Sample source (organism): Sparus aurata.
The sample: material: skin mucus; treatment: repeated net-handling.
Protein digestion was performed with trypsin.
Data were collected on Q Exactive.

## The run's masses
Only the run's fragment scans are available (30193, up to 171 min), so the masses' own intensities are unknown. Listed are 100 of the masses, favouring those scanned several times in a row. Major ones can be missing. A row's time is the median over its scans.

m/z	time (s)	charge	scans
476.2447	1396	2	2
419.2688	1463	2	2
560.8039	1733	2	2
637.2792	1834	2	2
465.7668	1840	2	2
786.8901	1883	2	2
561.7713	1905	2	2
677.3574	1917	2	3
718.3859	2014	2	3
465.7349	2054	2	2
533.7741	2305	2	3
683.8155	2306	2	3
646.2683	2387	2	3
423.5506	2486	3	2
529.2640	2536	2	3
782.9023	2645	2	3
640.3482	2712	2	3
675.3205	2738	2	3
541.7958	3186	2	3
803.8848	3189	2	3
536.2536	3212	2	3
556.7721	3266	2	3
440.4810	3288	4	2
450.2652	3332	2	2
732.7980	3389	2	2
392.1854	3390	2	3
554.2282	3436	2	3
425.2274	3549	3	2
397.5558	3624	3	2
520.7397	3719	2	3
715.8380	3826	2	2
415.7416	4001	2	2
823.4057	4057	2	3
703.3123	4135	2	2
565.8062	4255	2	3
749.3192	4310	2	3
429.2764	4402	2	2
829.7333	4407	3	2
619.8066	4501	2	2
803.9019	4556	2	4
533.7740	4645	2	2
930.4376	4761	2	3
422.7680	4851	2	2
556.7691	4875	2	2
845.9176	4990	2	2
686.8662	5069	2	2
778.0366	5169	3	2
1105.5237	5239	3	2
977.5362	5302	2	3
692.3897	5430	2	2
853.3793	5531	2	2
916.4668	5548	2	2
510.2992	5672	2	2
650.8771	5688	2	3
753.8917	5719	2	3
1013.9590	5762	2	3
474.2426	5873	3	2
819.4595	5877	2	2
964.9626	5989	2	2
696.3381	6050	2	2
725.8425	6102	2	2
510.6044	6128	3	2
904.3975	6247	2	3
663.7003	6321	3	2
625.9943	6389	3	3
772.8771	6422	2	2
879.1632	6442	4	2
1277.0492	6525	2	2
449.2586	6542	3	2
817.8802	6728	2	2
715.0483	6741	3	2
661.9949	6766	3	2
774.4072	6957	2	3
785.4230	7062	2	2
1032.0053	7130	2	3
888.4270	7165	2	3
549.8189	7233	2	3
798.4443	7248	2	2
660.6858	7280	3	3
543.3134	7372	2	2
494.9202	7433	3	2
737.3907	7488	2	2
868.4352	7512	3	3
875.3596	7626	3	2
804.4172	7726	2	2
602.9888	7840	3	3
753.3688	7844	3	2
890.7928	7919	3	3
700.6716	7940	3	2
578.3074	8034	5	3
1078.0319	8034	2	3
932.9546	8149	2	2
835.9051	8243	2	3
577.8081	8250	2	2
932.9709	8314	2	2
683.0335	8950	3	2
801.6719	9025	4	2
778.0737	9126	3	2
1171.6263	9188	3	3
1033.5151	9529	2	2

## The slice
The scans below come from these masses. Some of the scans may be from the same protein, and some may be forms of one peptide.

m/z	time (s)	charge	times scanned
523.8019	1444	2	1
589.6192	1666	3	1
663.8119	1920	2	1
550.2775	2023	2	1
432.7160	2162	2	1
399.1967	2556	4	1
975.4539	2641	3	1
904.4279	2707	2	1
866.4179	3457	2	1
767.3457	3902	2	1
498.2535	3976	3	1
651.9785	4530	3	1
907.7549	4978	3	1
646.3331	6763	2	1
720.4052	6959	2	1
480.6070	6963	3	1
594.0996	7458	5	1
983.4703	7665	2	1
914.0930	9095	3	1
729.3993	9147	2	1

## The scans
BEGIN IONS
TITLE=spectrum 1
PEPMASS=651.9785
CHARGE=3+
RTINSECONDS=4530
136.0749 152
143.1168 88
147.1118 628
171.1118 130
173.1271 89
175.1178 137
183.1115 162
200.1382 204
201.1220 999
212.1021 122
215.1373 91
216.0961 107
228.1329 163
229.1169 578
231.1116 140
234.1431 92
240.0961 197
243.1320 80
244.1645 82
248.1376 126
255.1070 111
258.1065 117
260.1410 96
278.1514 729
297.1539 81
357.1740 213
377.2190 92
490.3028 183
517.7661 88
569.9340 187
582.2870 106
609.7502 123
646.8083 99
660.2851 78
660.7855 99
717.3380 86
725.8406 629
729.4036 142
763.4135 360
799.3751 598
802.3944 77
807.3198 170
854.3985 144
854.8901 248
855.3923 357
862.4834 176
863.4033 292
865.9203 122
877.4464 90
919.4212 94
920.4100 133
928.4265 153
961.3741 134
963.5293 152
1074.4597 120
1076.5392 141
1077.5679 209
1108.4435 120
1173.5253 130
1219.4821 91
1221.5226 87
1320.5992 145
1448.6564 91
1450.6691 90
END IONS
Possible sequences:
1. VEQFGTEEDRASDLVMK (99%)
From: UDP-glucose ceramide glucosyltransferase-like 1 (UGGT1, A0A671YMB6)
Ions assigned: 201.1220: a2+, 278.1514: y2+, 725.8406: y13++, 147.1118: y1+, 799.3751: y14++, 229.1169: b2+, 855.3923: y15-NH3++ isotope, 863.4033: y15++, 854.8901: y15-NH3++, 357.1740: b3+, 240.0961: int EQ-H2O, 490.3028: y4+, 854.3985: y15-H2O++, 258.1065: int EQ, 582.2870: y10++, 646.8083: y11++, 260.1410: y2-H2O+, 377.2190: y3+, 1450.6691: y13+, 517.7661: y9++

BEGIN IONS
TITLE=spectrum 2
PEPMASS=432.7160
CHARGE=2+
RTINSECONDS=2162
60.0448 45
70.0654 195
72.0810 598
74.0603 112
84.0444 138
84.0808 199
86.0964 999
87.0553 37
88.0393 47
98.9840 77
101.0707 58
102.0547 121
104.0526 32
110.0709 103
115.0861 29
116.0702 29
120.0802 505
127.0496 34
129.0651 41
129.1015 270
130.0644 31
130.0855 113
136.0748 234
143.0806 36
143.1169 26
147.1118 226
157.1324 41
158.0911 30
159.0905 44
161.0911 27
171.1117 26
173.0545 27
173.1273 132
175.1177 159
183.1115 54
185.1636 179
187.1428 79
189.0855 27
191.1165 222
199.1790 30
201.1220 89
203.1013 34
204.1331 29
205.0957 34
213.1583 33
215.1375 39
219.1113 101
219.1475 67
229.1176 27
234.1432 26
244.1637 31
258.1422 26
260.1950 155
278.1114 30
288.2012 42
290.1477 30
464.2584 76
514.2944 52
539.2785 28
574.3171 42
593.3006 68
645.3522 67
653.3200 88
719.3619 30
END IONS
Possible sequences:
1. GDVEAFAR (90%)
From: ADRM1 26S proteasome ubiquitin receptor (ADRM1, A0A671Z1G5)
Ions assigned: 72.0810: imm(V), 120.0802: imm(F), 175.1177: y1+, 84.0444: imm(E-H2O), 102.0547: imm(E), 464.2584: y4+, 593.3006: y5+, 88.0393: imm(D), 290.1477: int AFA, 158.0911: y1-NH3+, 173.0545: b2+

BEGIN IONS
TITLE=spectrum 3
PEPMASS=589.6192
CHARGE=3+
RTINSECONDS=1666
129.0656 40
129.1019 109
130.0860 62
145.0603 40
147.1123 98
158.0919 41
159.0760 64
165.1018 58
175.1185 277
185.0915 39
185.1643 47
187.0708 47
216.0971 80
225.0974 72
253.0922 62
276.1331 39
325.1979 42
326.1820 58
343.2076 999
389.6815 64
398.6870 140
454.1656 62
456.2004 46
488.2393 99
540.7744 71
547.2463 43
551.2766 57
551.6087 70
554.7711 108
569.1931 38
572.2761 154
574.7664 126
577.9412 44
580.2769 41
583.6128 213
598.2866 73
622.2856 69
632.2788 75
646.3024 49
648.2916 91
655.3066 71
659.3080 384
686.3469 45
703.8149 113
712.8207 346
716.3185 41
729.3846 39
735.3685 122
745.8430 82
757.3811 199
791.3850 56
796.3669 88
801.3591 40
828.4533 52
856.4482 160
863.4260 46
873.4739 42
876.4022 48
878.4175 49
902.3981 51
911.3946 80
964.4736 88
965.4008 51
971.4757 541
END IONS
Possible sequences:
1. DALRETAVDHSNDPAR (99%)
From: T-complex protein 1 subunit beta (CCT2, A0A671W8P1)
Ions assigned: 343.2076: y3+, 971.4757: b9+, 659.3080: y6+, 712.8207: b13++, 175.1185: y1+, 583.6128: parent-H2O+++, 757.3811: b7+, 856.4482: b8+, 572.2761: y5+, 398.6870: y7++, 703.8149: b13-H2O++, 554.7711: b10++, 796.3669: y7+, 911.3946: y8+, 598.2866: b11++, 225.0974: int HS, 655.3066: b12++, 551.6087: y15+++ isotope, 389.6815: y7-H2O++, 159.0760: a2+, 454.1656: int DHSN, 253.0922: int DH, 326.1820: y3-NH3+, 551.2766: y15+++, 828.4533: a8+, 646.3024: b12-H2O++, 187.0708: b2+, 456.2004: y8++, 686.3469: b6+, 325.1979: y3-H2O+, 158.0919: y1-NH3+, 729.3846: a7+

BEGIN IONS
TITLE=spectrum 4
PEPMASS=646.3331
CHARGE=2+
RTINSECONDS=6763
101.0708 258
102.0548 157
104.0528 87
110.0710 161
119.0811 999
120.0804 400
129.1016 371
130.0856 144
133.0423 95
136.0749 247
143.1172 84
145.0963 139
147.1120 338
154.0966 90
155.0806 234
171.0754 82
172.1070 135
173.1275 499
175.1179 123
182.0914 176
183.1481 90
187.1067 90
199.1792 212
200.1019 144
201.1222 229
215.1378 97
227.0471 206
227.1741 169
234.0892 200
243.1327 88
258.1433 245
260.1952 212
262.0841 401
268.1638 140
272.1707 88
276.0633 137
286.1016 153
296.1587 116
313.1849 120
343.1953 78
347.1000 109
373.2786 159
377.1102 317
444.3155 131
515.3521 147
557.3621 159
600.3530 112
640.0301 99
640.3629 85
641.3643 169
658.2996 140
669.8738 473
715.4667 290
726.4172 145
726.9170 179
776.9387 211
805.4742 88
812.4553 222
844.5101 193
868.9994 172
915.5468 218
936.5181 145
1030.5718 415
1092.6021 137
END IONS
Possible sequences:
1. TC(+57.02)DAESLAALLK (99%)
From: UDP-glucose ceramide glucosyltransferase-like 1 (UGGT1, A0A671YMB6)
Ions assigned: 1030.5718: y10+, 262.0841: b2+, 129.1016: y1-H2O+, 147.1120: y1+, 377.1102: b3+, 715.4667: y7+, 915.5468: y9+, 260.1952: y2+, 234.0892: a2+, 844.5101: y8+, 373.2786: y3+, 102.0548: imm(E), 515.3521: y5+, 130.0856: y1-NH3+, 444.3155: y4+, 347.1000: int C(+57.02)DA, 133.0423: imm(C(cam)), 343.1953: int SLAA
Probably co-isolated: TVGVMFTPLTVK [z=2] - 201.1222: b2+, 258.1433: b3+, 557.3621: y5+, 805.4742: y7+, 936.5181: y8+, 1092.6021: y10+

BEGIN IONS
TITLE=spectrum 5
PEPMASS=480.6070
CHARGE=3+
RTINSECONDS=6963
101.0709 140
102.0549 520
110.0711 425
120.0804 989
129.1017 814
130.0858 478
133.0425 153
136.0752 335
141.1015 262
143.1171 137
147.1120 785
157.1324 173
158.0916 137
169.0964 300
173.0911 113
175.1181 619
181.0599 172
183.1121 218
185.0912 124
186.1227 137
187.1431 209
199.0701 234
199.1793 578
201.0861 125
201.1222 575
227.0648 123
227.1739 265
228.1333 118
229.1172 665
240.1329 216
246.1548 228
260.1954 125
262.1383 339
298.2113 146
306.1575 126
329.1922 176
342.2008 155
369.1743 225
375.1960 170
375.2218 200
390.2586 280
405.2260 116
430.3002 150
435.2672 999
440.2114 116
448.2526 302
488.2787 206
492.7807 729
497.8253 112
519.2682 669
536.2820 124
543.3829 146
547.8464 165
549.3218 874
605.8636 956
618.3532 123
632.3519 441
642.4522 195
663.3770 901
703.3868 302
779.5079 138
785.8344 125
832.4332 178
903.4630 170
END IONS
Possible sequences:
1. ILAAPAAEALNVMR (99%)
From: UDP-glucose ceramide glucosyltransferase-like 1 (UGGT1, A0A671YMB6)
Ions assigned: 519.2682: y4+, 175.1181: y1+, 199.1793: a2+, 102.0549: imm(E), 632.3519: y5+, 703.3868: y6+, 227.1739: b2+, 832.4332: y7+, 903.4630: y8+, 298.2113: b3+, 158.0916: y1-NH3+, 306.1575: y2+, 536.2820: y10++, 405.2260: y3+

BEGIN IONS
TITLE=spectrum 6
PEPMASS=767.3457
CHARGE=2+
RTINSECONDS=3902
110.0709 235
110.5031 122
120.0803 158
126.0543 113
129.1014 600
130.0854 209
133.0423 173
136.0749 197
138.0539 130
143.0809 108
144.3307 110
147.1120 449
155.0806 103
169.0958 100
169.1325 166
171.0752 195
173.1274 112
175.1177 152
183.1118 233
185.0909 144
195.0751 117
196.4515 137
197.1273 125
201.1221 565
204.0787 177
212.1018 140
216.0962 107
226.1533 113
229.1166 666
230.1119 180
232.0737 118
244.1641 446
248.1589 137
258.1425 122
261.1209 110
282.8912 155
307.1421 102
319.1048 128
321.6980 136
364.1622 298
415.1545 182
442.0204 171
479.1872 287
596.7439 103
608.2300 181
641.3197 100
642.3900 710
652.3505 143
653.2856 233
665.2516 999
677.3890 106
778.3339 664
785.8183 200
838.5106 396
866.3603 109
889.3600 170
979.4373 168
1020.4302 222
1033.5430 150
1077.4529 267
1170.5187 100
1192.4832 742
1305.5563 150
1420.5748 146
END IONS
Possible sequences:
1. LDLN(+0.98)GNQLGEDGC(+57.02)K (99%)
From: Ran GTPase-activating protein 1 (RANGAP1, A0A671W4I6)
Ions assigned: 665.2516: y6+, 1192.4832: y11+, 229.1166: b2+, 778.3339: y7+, 129.1014: y1-H2O+, 201.1221: a2+, 147.1120: y1+, 364.1622: y3+, 479.1872: y4+, 1077.4529: y10+, 653.2856: y12++, 1020.4302: y9+, 130.0854: y1-NH3+, 415.1545: int N(+0.98)GNQ, 608.2300: y5+, 133.0423: imm(C(cam)), 889.3600: y8-NH3+, 1305.5563: y12+, 596.7439: y11++, 307.1421: y2+, 1170.5187: b11+

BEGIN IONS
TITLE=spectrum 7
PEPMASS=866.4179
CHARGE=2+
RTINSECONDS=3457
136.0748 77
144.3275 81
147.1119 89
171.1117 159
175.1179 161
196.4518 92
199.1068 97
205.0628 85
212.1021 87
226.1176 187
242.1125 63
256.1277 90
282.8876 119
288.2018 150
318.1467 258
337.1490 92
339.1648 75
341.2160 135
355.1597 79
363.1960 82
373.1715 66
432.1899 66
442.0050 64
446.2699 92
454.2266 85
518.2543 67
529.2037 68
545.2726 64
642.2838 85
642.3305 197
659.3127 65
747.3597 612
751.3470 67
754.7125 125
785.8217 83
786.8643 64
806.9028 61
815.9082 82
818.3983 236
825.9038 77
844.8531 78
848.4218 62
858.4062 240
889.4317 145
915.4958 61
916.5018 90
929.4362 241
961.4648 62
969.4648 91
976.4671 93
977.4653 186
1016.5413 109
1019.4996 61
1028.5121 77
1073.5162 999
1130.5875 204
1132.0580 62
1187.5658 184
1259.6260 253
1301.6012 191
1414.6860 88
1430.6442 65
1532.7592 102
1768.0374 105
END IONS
Possible sequences:
1. LGM(+15.99)INNPSAAPSAETSR (99%)
From: UDP-glucose ceramide glucosyltransferase-like 1 (UGGT1, A0A671YMB6)
Ions assigned: 1073.5162: y11+, 747.3597: y7+, 318.1467: b3+, 818.3983: y8+, 1301.6012: y13+, 1187.5658: y12+, 175.1179: y1+, 171.1117: b2+, 889.4317: y9+, 976.4671: y10+, 256.1277: int PSA, 1414.6860: y14+, 212.1021: int NP, 642.2838: b6-NH3+, 205.0628: int GM(+15.99), 363.1960: y3+, 432.1899: int GM(+15.99)IN, 659.3127: b6+, 545.2726: b5+
Probably co-isolated: APQVDLHSEPPSADGAVASEPNAGQR [z=3] - 642.3305: y6+, 848.4218: b8+, 858.4062: y8+, 929.4362: y9+, 977.4653: b9+, 1028.5121: y10+

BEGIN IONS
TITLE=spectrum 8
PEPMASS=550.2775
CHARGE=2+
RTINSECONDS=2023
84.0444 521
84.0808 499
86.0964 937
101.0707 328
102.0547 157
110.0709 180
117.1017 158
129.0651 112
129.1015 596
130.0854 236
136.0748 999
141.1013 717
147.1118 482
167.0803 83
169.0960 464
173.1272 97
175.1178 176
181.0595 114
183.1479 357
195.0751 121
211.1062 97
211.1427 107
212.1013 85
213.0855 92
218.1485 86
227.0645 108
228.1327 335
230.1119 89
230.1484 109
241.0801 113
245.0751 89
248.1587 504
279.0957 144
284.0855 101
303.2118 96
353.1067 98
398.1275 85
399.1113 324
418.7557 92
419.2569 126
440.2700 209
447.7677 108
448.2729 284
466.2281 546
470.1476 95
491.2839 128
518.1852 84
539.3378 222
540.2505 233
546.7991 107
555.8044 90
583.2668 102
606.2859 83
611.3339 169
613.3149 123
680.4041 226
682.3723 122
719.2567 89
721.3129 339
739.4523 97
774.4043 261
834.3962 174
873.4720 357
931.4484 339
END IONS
Possible sequences: none found

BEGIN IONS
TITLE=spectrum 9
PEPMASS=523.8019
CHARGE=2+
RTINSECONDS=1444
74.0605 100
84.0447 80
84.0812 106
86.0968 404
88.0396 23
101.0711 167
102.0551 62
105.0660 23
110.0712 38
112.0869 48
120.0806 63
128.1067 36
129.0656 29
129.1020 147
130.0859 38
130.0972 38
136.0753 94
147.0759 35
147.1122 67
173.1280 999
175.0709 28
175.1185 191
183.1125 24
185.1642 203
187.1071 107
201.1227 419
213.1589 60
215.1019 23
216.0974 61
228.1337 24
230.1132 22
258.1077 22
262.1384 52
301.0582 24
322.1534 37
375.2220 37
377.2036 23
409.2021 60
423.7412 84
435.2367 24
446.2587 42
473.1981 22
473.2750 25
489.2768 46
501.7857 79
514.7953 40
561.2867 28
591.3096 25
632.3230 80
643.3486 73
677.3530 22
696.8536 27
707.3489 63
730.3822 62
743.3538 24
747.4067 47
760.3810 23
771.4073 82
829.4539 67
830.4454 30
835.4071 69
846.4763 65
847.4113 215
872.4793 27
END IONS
Possible sequences:
1. TVVSSEIRR (98%)
From: UDP-glucose ceramide glucosyltransferase-like 1 (UGGT1, A0A671YMB6)
Ions assigned: 173.1280: a2+, 201.1227: b2+, 86.0968: imm(L/I), 175.1185: y1+, 187.1071: int VS, 74.0605: a1+, 423.7412: y7++, 84.0447: imm(E-H2O), 643.3486: y5-NH3+, 829.4539: y7-NH3+, 846.4763: y7+, 730.3822: y6-NH3+, 102.0551: imm(E), 112.0869: imm(R-NH3), 747.4067: y6+, 514.7953: parent-H2O++, 147.0759: int SS-CO, 175.0709: int SS, 872.4793: b8+, 473.2750: y8++, 183.1125: b2-H2O+

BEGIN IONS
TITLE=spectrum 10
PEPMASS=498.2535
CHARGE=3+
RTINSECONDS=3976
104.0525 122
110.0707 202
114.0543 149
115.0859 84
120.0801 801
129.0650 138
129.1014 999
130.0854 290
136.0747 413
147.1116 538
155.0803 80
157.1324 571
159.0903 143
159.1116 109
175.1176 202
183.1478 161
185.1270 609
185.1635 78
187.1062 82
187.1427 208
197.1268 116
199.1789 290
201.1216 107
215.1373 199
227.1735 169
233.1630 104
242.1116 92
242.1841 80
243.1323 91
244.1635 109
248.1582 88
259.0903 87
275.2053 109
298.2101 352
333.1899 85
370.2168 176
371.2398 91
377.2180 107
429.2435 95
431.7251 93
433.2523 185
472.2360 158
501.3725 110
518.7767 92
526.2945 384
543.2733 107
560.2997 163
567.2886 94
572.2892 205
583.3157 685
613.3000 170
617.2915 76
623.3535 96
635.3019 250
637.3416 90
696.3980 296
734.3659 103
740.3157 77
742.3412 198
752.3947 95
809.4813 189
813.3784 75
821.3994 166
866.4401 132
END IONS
Possible sequences:
1. KLDDAQSVEEMVK with an M+1 precursor (99%)
From: Ran GTPase-activating protein 1 (RANGAP1, A0A671W4I6)
Ions assigned: 129.1014: y1-H2O+, 147.1116: y1+, 130.0854: y1-NH3+, 635.3019: y5+, 821.3994: y7+, 472.2360: b4+, 104.0525: imm(M), 377.2180: y3+, 543.2733: b5+, 734.3659: y6+, 242.1841: b2+, 617.2915: y5-H2O+

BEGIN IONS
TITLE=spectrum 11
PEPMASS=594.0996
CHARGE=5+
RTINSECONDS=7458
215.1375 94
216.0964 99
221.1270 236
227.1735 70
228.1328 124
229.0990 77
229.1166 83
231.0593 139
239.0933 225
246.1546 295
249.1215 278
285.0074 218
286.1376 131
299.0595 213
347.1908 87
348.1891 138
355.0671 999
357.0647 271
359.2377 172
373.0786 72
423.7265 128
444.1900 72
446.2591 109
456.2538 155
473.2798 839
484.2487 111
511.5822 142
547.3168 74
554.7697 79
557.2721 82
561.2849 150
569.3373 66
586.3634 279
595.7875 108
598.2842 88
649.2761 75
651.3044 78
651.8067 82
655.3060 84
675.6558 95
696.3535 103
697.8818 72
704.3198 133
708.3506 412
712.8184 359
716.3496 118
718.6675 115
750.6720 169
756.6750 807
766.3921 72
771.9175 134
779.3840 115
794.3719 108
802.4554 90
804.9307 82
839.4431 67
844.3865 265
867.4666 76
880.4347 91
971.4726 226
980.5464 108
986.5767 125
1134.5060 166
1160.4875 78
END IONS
Relative to scan 3, the neutral mass is about 1199.63 Da heavier. Shared peaks include scan 3's b9+, b10++, b11++, b12++ and b13++.
Possible sequences:
1. DALRETAVDHSNDPARFQEDLLNIAR (90%)
From: T-complex protein 1 subunit beta (CCT2, A0A671W8P1)
Ions assigned: 473.2798: y4+, 756.6750: b20+++, 712.8184: b13++, 246.1546: y2+, 586.3634: y5+, 971.4726: b9+, 359.2377: y3+, 1134.5060: b20++, 456.2538: b4+, 771.9175: y13++, 286.1376: int AVD, 794.3719: b21+++, 598.2842: b11++, 655.3060: b12++, 554.7697: b10++, 569.3373: y5-NH3+

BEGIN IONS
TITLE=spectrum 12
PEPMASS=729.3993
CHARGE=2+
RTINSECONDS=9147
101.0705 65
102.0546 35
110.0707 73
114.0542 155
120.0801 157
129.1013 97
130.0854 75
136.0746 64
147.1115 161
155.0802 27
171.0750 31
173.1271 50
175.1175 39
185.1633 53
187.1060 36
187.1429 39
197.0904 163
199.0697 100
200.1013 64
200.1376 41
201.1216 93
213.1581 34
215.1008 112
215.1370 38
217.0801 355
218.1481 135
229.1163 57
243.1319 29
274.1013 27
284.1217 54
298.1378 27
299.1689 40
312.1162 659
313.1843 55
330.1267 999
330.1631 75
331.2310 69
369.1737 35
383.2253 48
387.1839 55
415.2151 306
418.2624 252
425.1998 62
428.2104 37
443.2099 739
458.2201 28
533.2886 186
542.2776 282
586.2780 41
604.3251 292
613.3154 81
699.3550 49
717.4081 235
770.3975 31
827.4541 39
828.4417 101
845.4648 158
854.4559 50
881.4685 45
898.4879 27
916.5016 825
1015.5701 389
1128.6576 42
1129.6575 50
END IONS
Possible sequences:
1. (+42.01)-ATDLVAQLADSLAK (99%)
From: Ran GTPase-activating protein 1 (RANGAP1, A0A671W4I6)
Ions assigned: 330.1267: b3+, 916.5016: y9+, 443.2099: b4+, 312.1162: b3-H2O+, 1015.5701: y10+, 217.0801: int TD, 415.2151: a4+, 604.3251: y6+, 542.2776: b5+, 418.2624: y4+, 717.4081: y7+, 533.2886: y5+, 197.0904: b2-H2O+, 147.1115: y1+, 845.4648: y8+, 114.0542: b1+, 218.1481: y2+, 215.1008: b2+, 828.4417: y8-NH3+, 199.0697: int TD-H2O, 129.1013: y1-H2O+, 201.1216: y2-NH3+, 613.3154: b6+, 330.1631: int TDL, 130.0854: y1-NH3+, 331.2310: y3+, 101.0705: imm(Q), 200.1013: int AQ, 425.1998: b4-H2O+, 229.1163: int DL, 387.1839: int LADS, 313.1843: int AQL, 185.1633: int LV-CO, 1129.6575: y11+ isotope, 854.4559: b8+, 1128.6576: y11+, 200.1376: y2-H2O+, 299.1689: int VAQ, 827.4541: y8-H2O+, 428.2104: int QLAD, 187.1060: a2+, 213.1581: int LV, 274.1013: int ADS, 898.4879: y9-H2O+

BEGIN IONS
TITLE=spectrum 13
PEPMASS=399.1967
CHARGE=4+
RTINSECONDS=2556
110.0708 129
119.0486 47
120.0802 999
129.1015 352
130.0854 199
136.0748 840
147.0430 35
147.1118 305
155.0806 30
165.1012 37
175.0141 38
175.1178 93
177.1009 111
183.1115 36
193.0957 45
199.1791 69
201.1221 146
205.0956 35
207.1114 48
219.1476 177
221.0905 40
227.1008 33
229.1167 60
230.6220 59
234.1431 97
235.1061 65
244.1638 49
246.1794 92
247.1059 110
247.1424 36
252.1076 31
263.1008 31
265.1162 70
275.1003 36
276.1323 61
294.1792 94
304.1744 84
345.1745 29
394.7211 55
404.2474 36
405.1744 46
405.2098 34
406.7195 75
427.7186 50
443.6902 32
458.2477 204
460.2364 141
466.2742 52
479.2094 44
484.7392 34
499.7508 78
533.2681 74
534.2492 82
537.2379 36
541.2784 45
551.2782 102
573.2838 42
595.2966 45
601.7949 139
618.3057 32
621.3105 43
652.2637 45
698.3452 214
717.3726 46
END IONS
Possible sequences:
1. VEYGFADDRHSAVK (99%)
From: UDP-glucose ceramide glucosyltransferase-like 1 (UGGT1, A0A671YMB6)
Ions assigned: 120.0802: imm(F), 136.0748: imm(Y), 129.1015: y1-H2O+, 147.1118: y1+, 130.0854: y1-NH3+, 201.1221: a2+, 601.7949: y11++, 110.0708: imm(H), 177.1009: int GF-CO, 246.1794: y2+, 499.7508: y9++, 406.7195: y7++, 276.1323: int GFA, 229.1167: b2+, 193.0957: int YG-CO, 573.2838: y10++, 221.0905: int YG, 404.2474: y4+, 205.0956: int GF

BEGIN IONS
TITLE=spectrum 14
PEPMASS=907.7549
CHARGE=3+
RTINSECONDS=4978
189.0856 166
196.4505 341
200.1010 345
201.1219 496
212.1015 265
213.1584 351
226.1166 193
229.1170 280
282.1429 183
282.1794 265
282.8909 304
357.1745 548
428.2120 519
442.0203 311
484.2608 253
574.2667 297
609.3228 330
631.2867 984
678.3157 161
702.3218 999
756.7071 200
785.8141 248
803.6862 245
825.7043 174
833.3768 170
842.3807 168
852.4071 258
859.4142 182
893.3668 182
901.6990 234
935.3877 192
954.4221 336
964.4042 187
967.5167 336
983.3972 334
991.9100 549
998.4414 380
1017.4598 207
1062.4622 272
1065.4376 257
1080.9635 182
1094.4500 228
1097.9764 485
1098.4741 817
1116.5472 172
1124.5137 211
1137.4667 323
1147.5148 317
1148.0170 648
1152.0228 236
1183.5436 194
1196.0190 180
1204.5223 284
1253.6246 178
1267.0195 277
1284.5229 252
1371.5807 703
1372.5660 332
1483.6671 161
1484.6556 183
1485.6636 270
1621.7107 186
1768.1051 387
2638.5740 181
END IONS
Possible sequences:
1. VEQAVAESGTQHLSC(+57.02)SLYQEAEER (90%)
From: Si:dkeyp-69e1.8 (si:dkeyp-69e1.8, A0A671YPB5)
Ions assigned: 1098.4741: y19++ isotope, 1371.5807: y11+, 1148.0170: y20++ isotope, 357.1745: b3+, 428.2120: b4+, 201.1219: a2+, 1097.9764: y19++, 954.4221: y16++, 1147.5148: y20++, 229.1170: b2+, 1062.4622: y18++, 1485.6636: y12+ isotope, 1124.5137: y9+, 1621.7107: y13+, 1484.6556: y12+

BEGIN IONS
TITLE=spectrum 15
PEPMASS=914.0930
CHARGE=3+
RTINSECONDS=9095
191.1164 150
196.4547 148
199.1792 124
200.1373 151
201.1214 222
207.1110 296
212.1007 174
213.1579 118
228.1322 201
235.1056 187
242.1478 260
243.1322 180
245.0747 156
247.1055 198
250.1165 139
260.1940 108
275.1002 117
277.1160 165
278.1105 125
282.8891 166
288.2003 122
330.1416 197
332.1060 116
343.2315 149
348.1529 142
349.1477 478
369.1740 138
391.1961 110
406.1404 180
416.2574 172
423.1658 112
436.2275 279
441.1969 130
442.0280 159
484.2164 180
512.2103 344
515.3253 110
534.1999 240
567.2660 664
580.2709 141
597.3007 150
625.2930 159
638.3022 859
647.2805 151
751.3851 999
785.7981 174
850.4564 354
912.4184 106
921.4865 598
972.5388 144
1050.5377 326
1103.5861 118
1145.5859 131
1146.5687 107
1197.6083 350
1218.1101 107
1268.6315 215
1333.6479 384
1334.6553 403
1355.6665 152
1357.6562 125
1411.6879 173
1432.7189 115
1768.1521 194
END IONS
Possible sequences:
1. AYNYISDEVDSQSAFEAVIAMFNR (99%)
From: UDP-glucose ceramide glucosyltransferase-like 1 (UGGT1, A0A671YMB6)
Ions assigned: 751.3851: y6+, 638.3022: y5+, 567.2660: y4+, 921.4865: y8+, 349.1477: b3+, 850.4564: y7+, 1197.6083: y10+, 512.2103: b4+, 1050.5377: y9+, 207.1110: a2+, 436.2275: y3+, 201.1214: int IS, 1268.6315: y11+, 330.1416: int AFE-H2O, 235.1056: b2+, 484.2164: a4+, 277.1160: int FE, 625.2930: b5+, 245.0747: int DE, 1355.6665: y12+, 597.3007: a5+, 348.1529: int AFE, 250.1165: int YN-CO, 278.1105: int YN, 213.1579: int VI, 332.1060: int SDE, 391.1961: int NYI

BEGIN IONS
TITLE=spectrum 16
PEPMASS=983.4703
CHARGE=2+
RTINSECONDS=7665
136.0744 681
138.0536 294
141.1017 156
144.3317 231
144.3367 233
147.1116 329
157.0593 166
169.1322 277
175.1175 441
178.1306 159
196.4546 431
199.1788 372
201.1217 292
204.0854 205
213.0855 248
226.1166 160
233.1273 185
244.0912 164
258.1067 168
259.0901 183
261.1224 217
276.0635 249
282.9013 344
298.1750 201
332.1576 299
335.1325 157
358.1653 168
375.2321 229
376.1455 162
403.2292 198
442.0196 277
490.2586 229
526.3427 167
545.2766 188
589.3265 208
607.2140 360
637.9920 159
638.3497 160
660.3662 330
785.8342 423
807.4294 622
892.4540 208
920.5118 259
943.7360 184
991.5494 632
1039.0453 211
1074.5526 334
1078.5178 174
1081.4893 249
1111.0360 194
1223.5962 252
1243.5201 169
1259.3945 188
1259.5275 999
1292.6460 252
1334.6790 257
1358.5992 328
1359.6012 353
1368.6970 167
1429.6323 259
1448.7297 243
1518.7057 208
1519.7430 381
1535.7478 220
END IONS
Possible sequences:
1. VGC(+57.02)NSNEDVAIFAVDSLR (99%)
From: ARF guanine nucleotide exchange factor 1 (ARFGEF1, A0A671YMC1)
Ions assigned: 991.5494: y9+, 807.4294: y7+, 175.1175: y1+, 1359.6012: b13-H2O+, 660.3662: y6+, 920.5118: y8+, 1334.6790: y12+, 1448.7297: y13+, 490.2586: y4+, 375.2321: y3+, 1535.7478: y14+, 589.3265: y5+, 403.2292: int AIFA

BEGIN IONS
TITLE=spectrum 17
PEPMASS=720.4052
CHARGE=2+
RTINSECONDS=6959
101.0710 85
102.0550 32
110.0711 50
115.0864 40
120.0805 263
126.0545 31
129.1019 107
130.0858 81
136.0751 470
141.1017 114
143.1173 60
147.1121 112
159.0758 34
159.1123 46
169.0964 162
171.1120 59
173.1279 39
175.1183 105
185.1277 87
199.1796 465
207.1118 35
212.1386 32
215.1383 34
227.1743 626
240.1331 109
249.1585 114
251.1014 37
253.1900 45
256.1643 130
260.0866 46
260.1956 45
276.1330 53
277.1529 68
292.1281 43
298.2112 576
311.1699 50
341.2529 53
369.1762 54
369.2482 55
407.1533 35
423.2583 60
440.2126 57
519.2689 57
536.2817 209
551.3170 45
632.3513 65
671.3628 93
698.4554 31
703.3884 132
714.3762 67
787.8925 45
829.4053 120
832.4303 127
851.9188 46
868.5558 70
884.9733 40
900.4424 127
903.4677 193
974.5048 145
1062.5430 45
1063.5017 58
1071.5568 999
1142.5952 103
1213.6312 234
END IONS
The same neutral mass as scan 5, at another charge and at about the same time. Shared peaks include that scan's b3+, y1+, y4+, y5+, y6+, y7+, y8+ and y10++.
Possible sequences:
1. ILAAPAAEALNVMR (99%)
From: UDP-glucose ceramide glucosyltransferase-like 1 (UGGT1, A0A671YMB6)
Ions assigned: 1071.5568: y10+, 227.1743: b2+, 298.2112: b3+, 199.1796: a2+, 1213.6312: y12+, 536.2817: y10++, 903.4677: y8+, 169.0964: int AP, 974.5048: y9+, 703.3884: y6+, 256.1643: int LAA, 832.4303: y7+, 141.1017: int AP-CO, 240.1331: int AAP, 175.1183: y1+, 1142.5952: y11+, 185.1277: int LA, 632.3513: y5+, 519.2689: y4+, 440.2126: int PAAEA, 369.2482: b4+, 369.1762: int PAAE, 341.2529: a4+, 311.1699: int AAPA, 102.0550: imm(E)
Probably co-isolated: VNGNTILGASGDYADYQYLK [z=3] - 147.1121: y1+, 260.1956: y2+, 423.2583: y3+, 551.3170: y4+, 714.3762: y5+, 829.4053: y6+, 900.4424: y7+, 1063.5017: y8+

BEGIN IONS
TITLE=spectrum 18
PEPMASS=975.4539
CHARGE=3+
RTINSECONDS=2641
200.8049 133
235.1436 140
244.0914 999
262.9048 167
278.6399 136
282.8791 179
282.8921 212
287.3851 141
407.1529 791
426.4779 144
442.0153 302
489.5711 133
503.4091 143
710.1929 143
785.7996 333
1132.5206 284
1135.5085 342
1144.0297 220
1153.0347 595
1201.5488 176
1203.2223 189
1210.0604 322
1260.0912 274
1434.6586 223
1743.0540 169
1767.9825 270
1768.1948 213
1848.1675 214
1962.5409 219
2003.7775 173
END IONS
Possible sequences:
1. DQYVNPNSQTSLGQEKPSEQESTETK (60%)
From: ARF guanine nucleotide exchange factor 1 (ARFGEF1, A0A671YMC1), if the peptide is right
Ions assigned: 244.0914: b2+, 407.1529: b3+, 1153.0347: y21++, 1135.5085: y10+, 1210.0604: y22++, 1144.0297: y21-H2O++, 1201.5488: y22-NH3++

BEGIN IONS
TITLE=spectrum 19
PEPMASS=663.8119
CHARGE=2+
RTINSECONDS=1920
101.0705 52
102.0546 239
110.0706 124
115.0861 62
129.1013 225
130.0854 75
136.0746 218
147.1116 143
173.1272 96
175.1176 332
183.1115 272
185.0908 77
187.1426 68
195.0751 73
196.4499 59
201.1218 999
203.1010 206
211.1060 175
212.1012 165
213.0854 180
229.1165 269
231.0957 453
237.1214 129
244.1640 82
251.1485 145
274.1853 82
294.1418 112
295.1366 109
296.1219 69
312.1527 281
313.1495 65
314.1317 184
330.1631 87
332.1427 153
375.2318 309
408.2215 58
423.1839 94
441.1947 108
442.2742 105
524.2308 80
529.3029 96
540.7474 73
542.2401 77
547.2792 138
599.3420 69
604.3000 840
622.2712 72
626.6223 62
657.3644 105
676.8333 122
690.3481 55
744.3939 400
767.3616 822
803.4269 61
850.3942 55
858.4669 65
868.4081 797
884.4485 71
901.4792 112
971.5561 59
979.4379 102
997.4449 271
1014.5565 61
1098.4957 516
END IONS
Possible sequences:
1. EVTETYGGDTVR (99%)
From: Uncharacterized LOC115589785 (LOC115589785, A0A671TPH1)
Ions assigned: 201.1218: a2+, 604.3000: y6+, 767.3616: y7+, 868.4081: y8+, 1098.4957: y10+, 231.0957: int TE, 175.1176: y1+, 375.2318: y3+, 312.1527: b3-H2O+, 997.4449: y9+, 229.1165: b2+, 102.0546: a1+, 136.0746: imm(Y), 203.1010: int TE-CO, 314.1317: int TET-H2O, 213.0854: int TE-H2O, 211.1060: b2-H2O+, 332.1427: int TET, 547.2792: y5+, 294.1418: y6-NH3++, 441.1947: b4-H2O+, 979.4379: y9-H2O+, 330.1631: b3+, 274.1853: y2+, 542.2401: b5-H2O+, 540.7474: y10-H2O++, 850.3942: y8-H2O+

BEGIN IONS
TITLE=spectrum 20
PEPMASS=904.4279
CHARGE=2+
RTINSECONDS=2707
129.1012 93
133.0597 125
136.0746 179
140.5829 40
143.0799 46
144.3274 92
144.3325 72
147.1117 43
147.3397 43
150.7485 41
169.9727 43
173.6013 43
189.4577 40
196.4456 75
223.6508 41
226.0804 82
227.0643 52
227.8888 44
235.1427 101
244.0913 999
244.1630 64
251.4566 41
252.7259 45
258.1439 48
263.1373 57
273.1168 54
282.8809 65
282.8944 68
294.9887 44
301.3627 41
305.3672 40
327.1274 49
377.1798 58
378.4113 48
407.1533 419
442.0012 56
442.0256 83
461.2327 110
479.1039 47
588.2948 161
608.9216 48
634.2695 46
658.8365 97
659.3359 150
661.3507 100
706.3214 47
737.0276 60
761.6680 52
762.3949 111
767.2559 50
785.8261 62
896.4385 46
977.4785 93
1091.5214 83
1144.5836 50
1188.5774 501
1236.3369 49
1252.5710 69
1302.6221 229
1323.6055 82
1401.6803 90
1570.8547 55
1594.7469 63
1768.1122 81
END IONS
Possible sequences:
1. DQYVNPNSQTSLGQEK (99%)
From: ARF guanine nucleotide exchange factor 1 (ARFGEF1, A0A671YMC1)
Ions assigned: 244.0913: b2+, 1188.5774: y11+, 407.1533: b3+, 1302.6221: y12+, 136.0746: imm(Y), 762.3949: y7+, 461.2327: y4+, 235.1427: int YV-CO, 661.3507: y6+, 129.1012: y1-H2O+, 977.4785: y9+, 1401.6803: y13+, 1091.5214: y10+, 226.0804: b2-H2O+, 377.1798: int YVN, 263.1373: int YV, 227.0643: b2-NH3+, 258.1439: y2-H2O+, 147.1117: y1+

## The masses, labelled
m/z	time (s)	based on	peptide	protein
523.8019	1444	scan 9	TVVSSEIRR	UGGT1
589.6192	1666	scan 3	DALRETAVDHSNDPAR	CCT2
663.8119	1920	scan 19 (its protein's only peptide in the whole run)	EVTETYGGDTVR	Uncharacterized LOC115589785 (A0A671TPH1) (rests on one peptide)
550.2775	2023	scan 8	unknown	-
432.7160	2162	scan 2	GDVEAFAR	ADRM1
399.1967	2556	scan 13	VEYGFADDRHSAVK	UGGT1
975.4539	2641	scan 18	DQYVNPNSQTSLGQEKPSEQESTETK (uncertain)	ARFGEF1, if the peptide is right
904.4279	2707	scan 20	DQYVNPNSQTSLGQEK	ARFGEF1
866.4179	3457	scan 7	LGM(+15.99)INNPSAAPSAETSR	UGGT1
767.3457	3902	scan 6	LDLN(+0.98)GNQLGEDGC(+57.02)K	RANGAP1
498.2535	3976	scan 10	KLDDAQSVEEMVK with an M+1 precursor	RANGAP1
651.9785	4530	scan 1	VEQFGTEEDRASDLVMK	UGGT1
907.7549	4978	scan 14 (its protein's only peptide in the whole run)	VEQAVAESGTQHLSC(+57.02)SLYQEAEER	si:dkeyp-69e1.8 (rests on one peptide)
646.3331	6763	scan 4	TC(+57.02)DAESLAALLK	UGGT1
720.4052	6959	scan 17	ILAAPAAEALNVMR	UGGT1
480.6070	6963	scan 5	ILAAPAAEALNVMR	UGGT1
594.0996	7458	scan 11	DALRETAVDHSNDPARFQEDLLNIAR	CCT2
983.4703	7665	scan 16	VGC(+57.02)NSNEDVAIFAVDSLR	ARFGEF1
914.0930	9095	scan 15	AYNYISDEVDSQSAFEAVIAMFNR	UGGT1
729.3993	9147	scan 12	(+42.01)-ATDLVAQLADSLAK	RANGAP1

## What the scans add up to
- Scans 1, 4, 5, 7, 9, 13, 15 and 17: 7 peptides of UDP-glucose ceramide glucosyltransferase-like 1 (UGGT1, A0A671YMB6). These scans cover residues 149-160, 325-338, 354-362, 545-568, 784-800, 924-940 and 955-968 of its 1539 residues.
- Scans 3 and 11: 2 peptides of T-complex protein 1 subunit beta (CCT2, A0A671W8P1). These scans cover residues 139-164 of its 535 residues.
- Scans 6, 10 and 12: 3 peptides of Ran GTPase-activating protein 1 (RANGAP1, A0A671W4I6). These scans cover residues 2-15, 31-43 and 326-339 of its 548 residues.
- Scans 16 and 20: 2 peptides of ARF guanine nucleotide exchange factor 1 (ARFGEF1, A0A671YMC1). These scans cover residues 492-507 and 1057-1074 of its 1690 residues. Scan 18 may belong here too.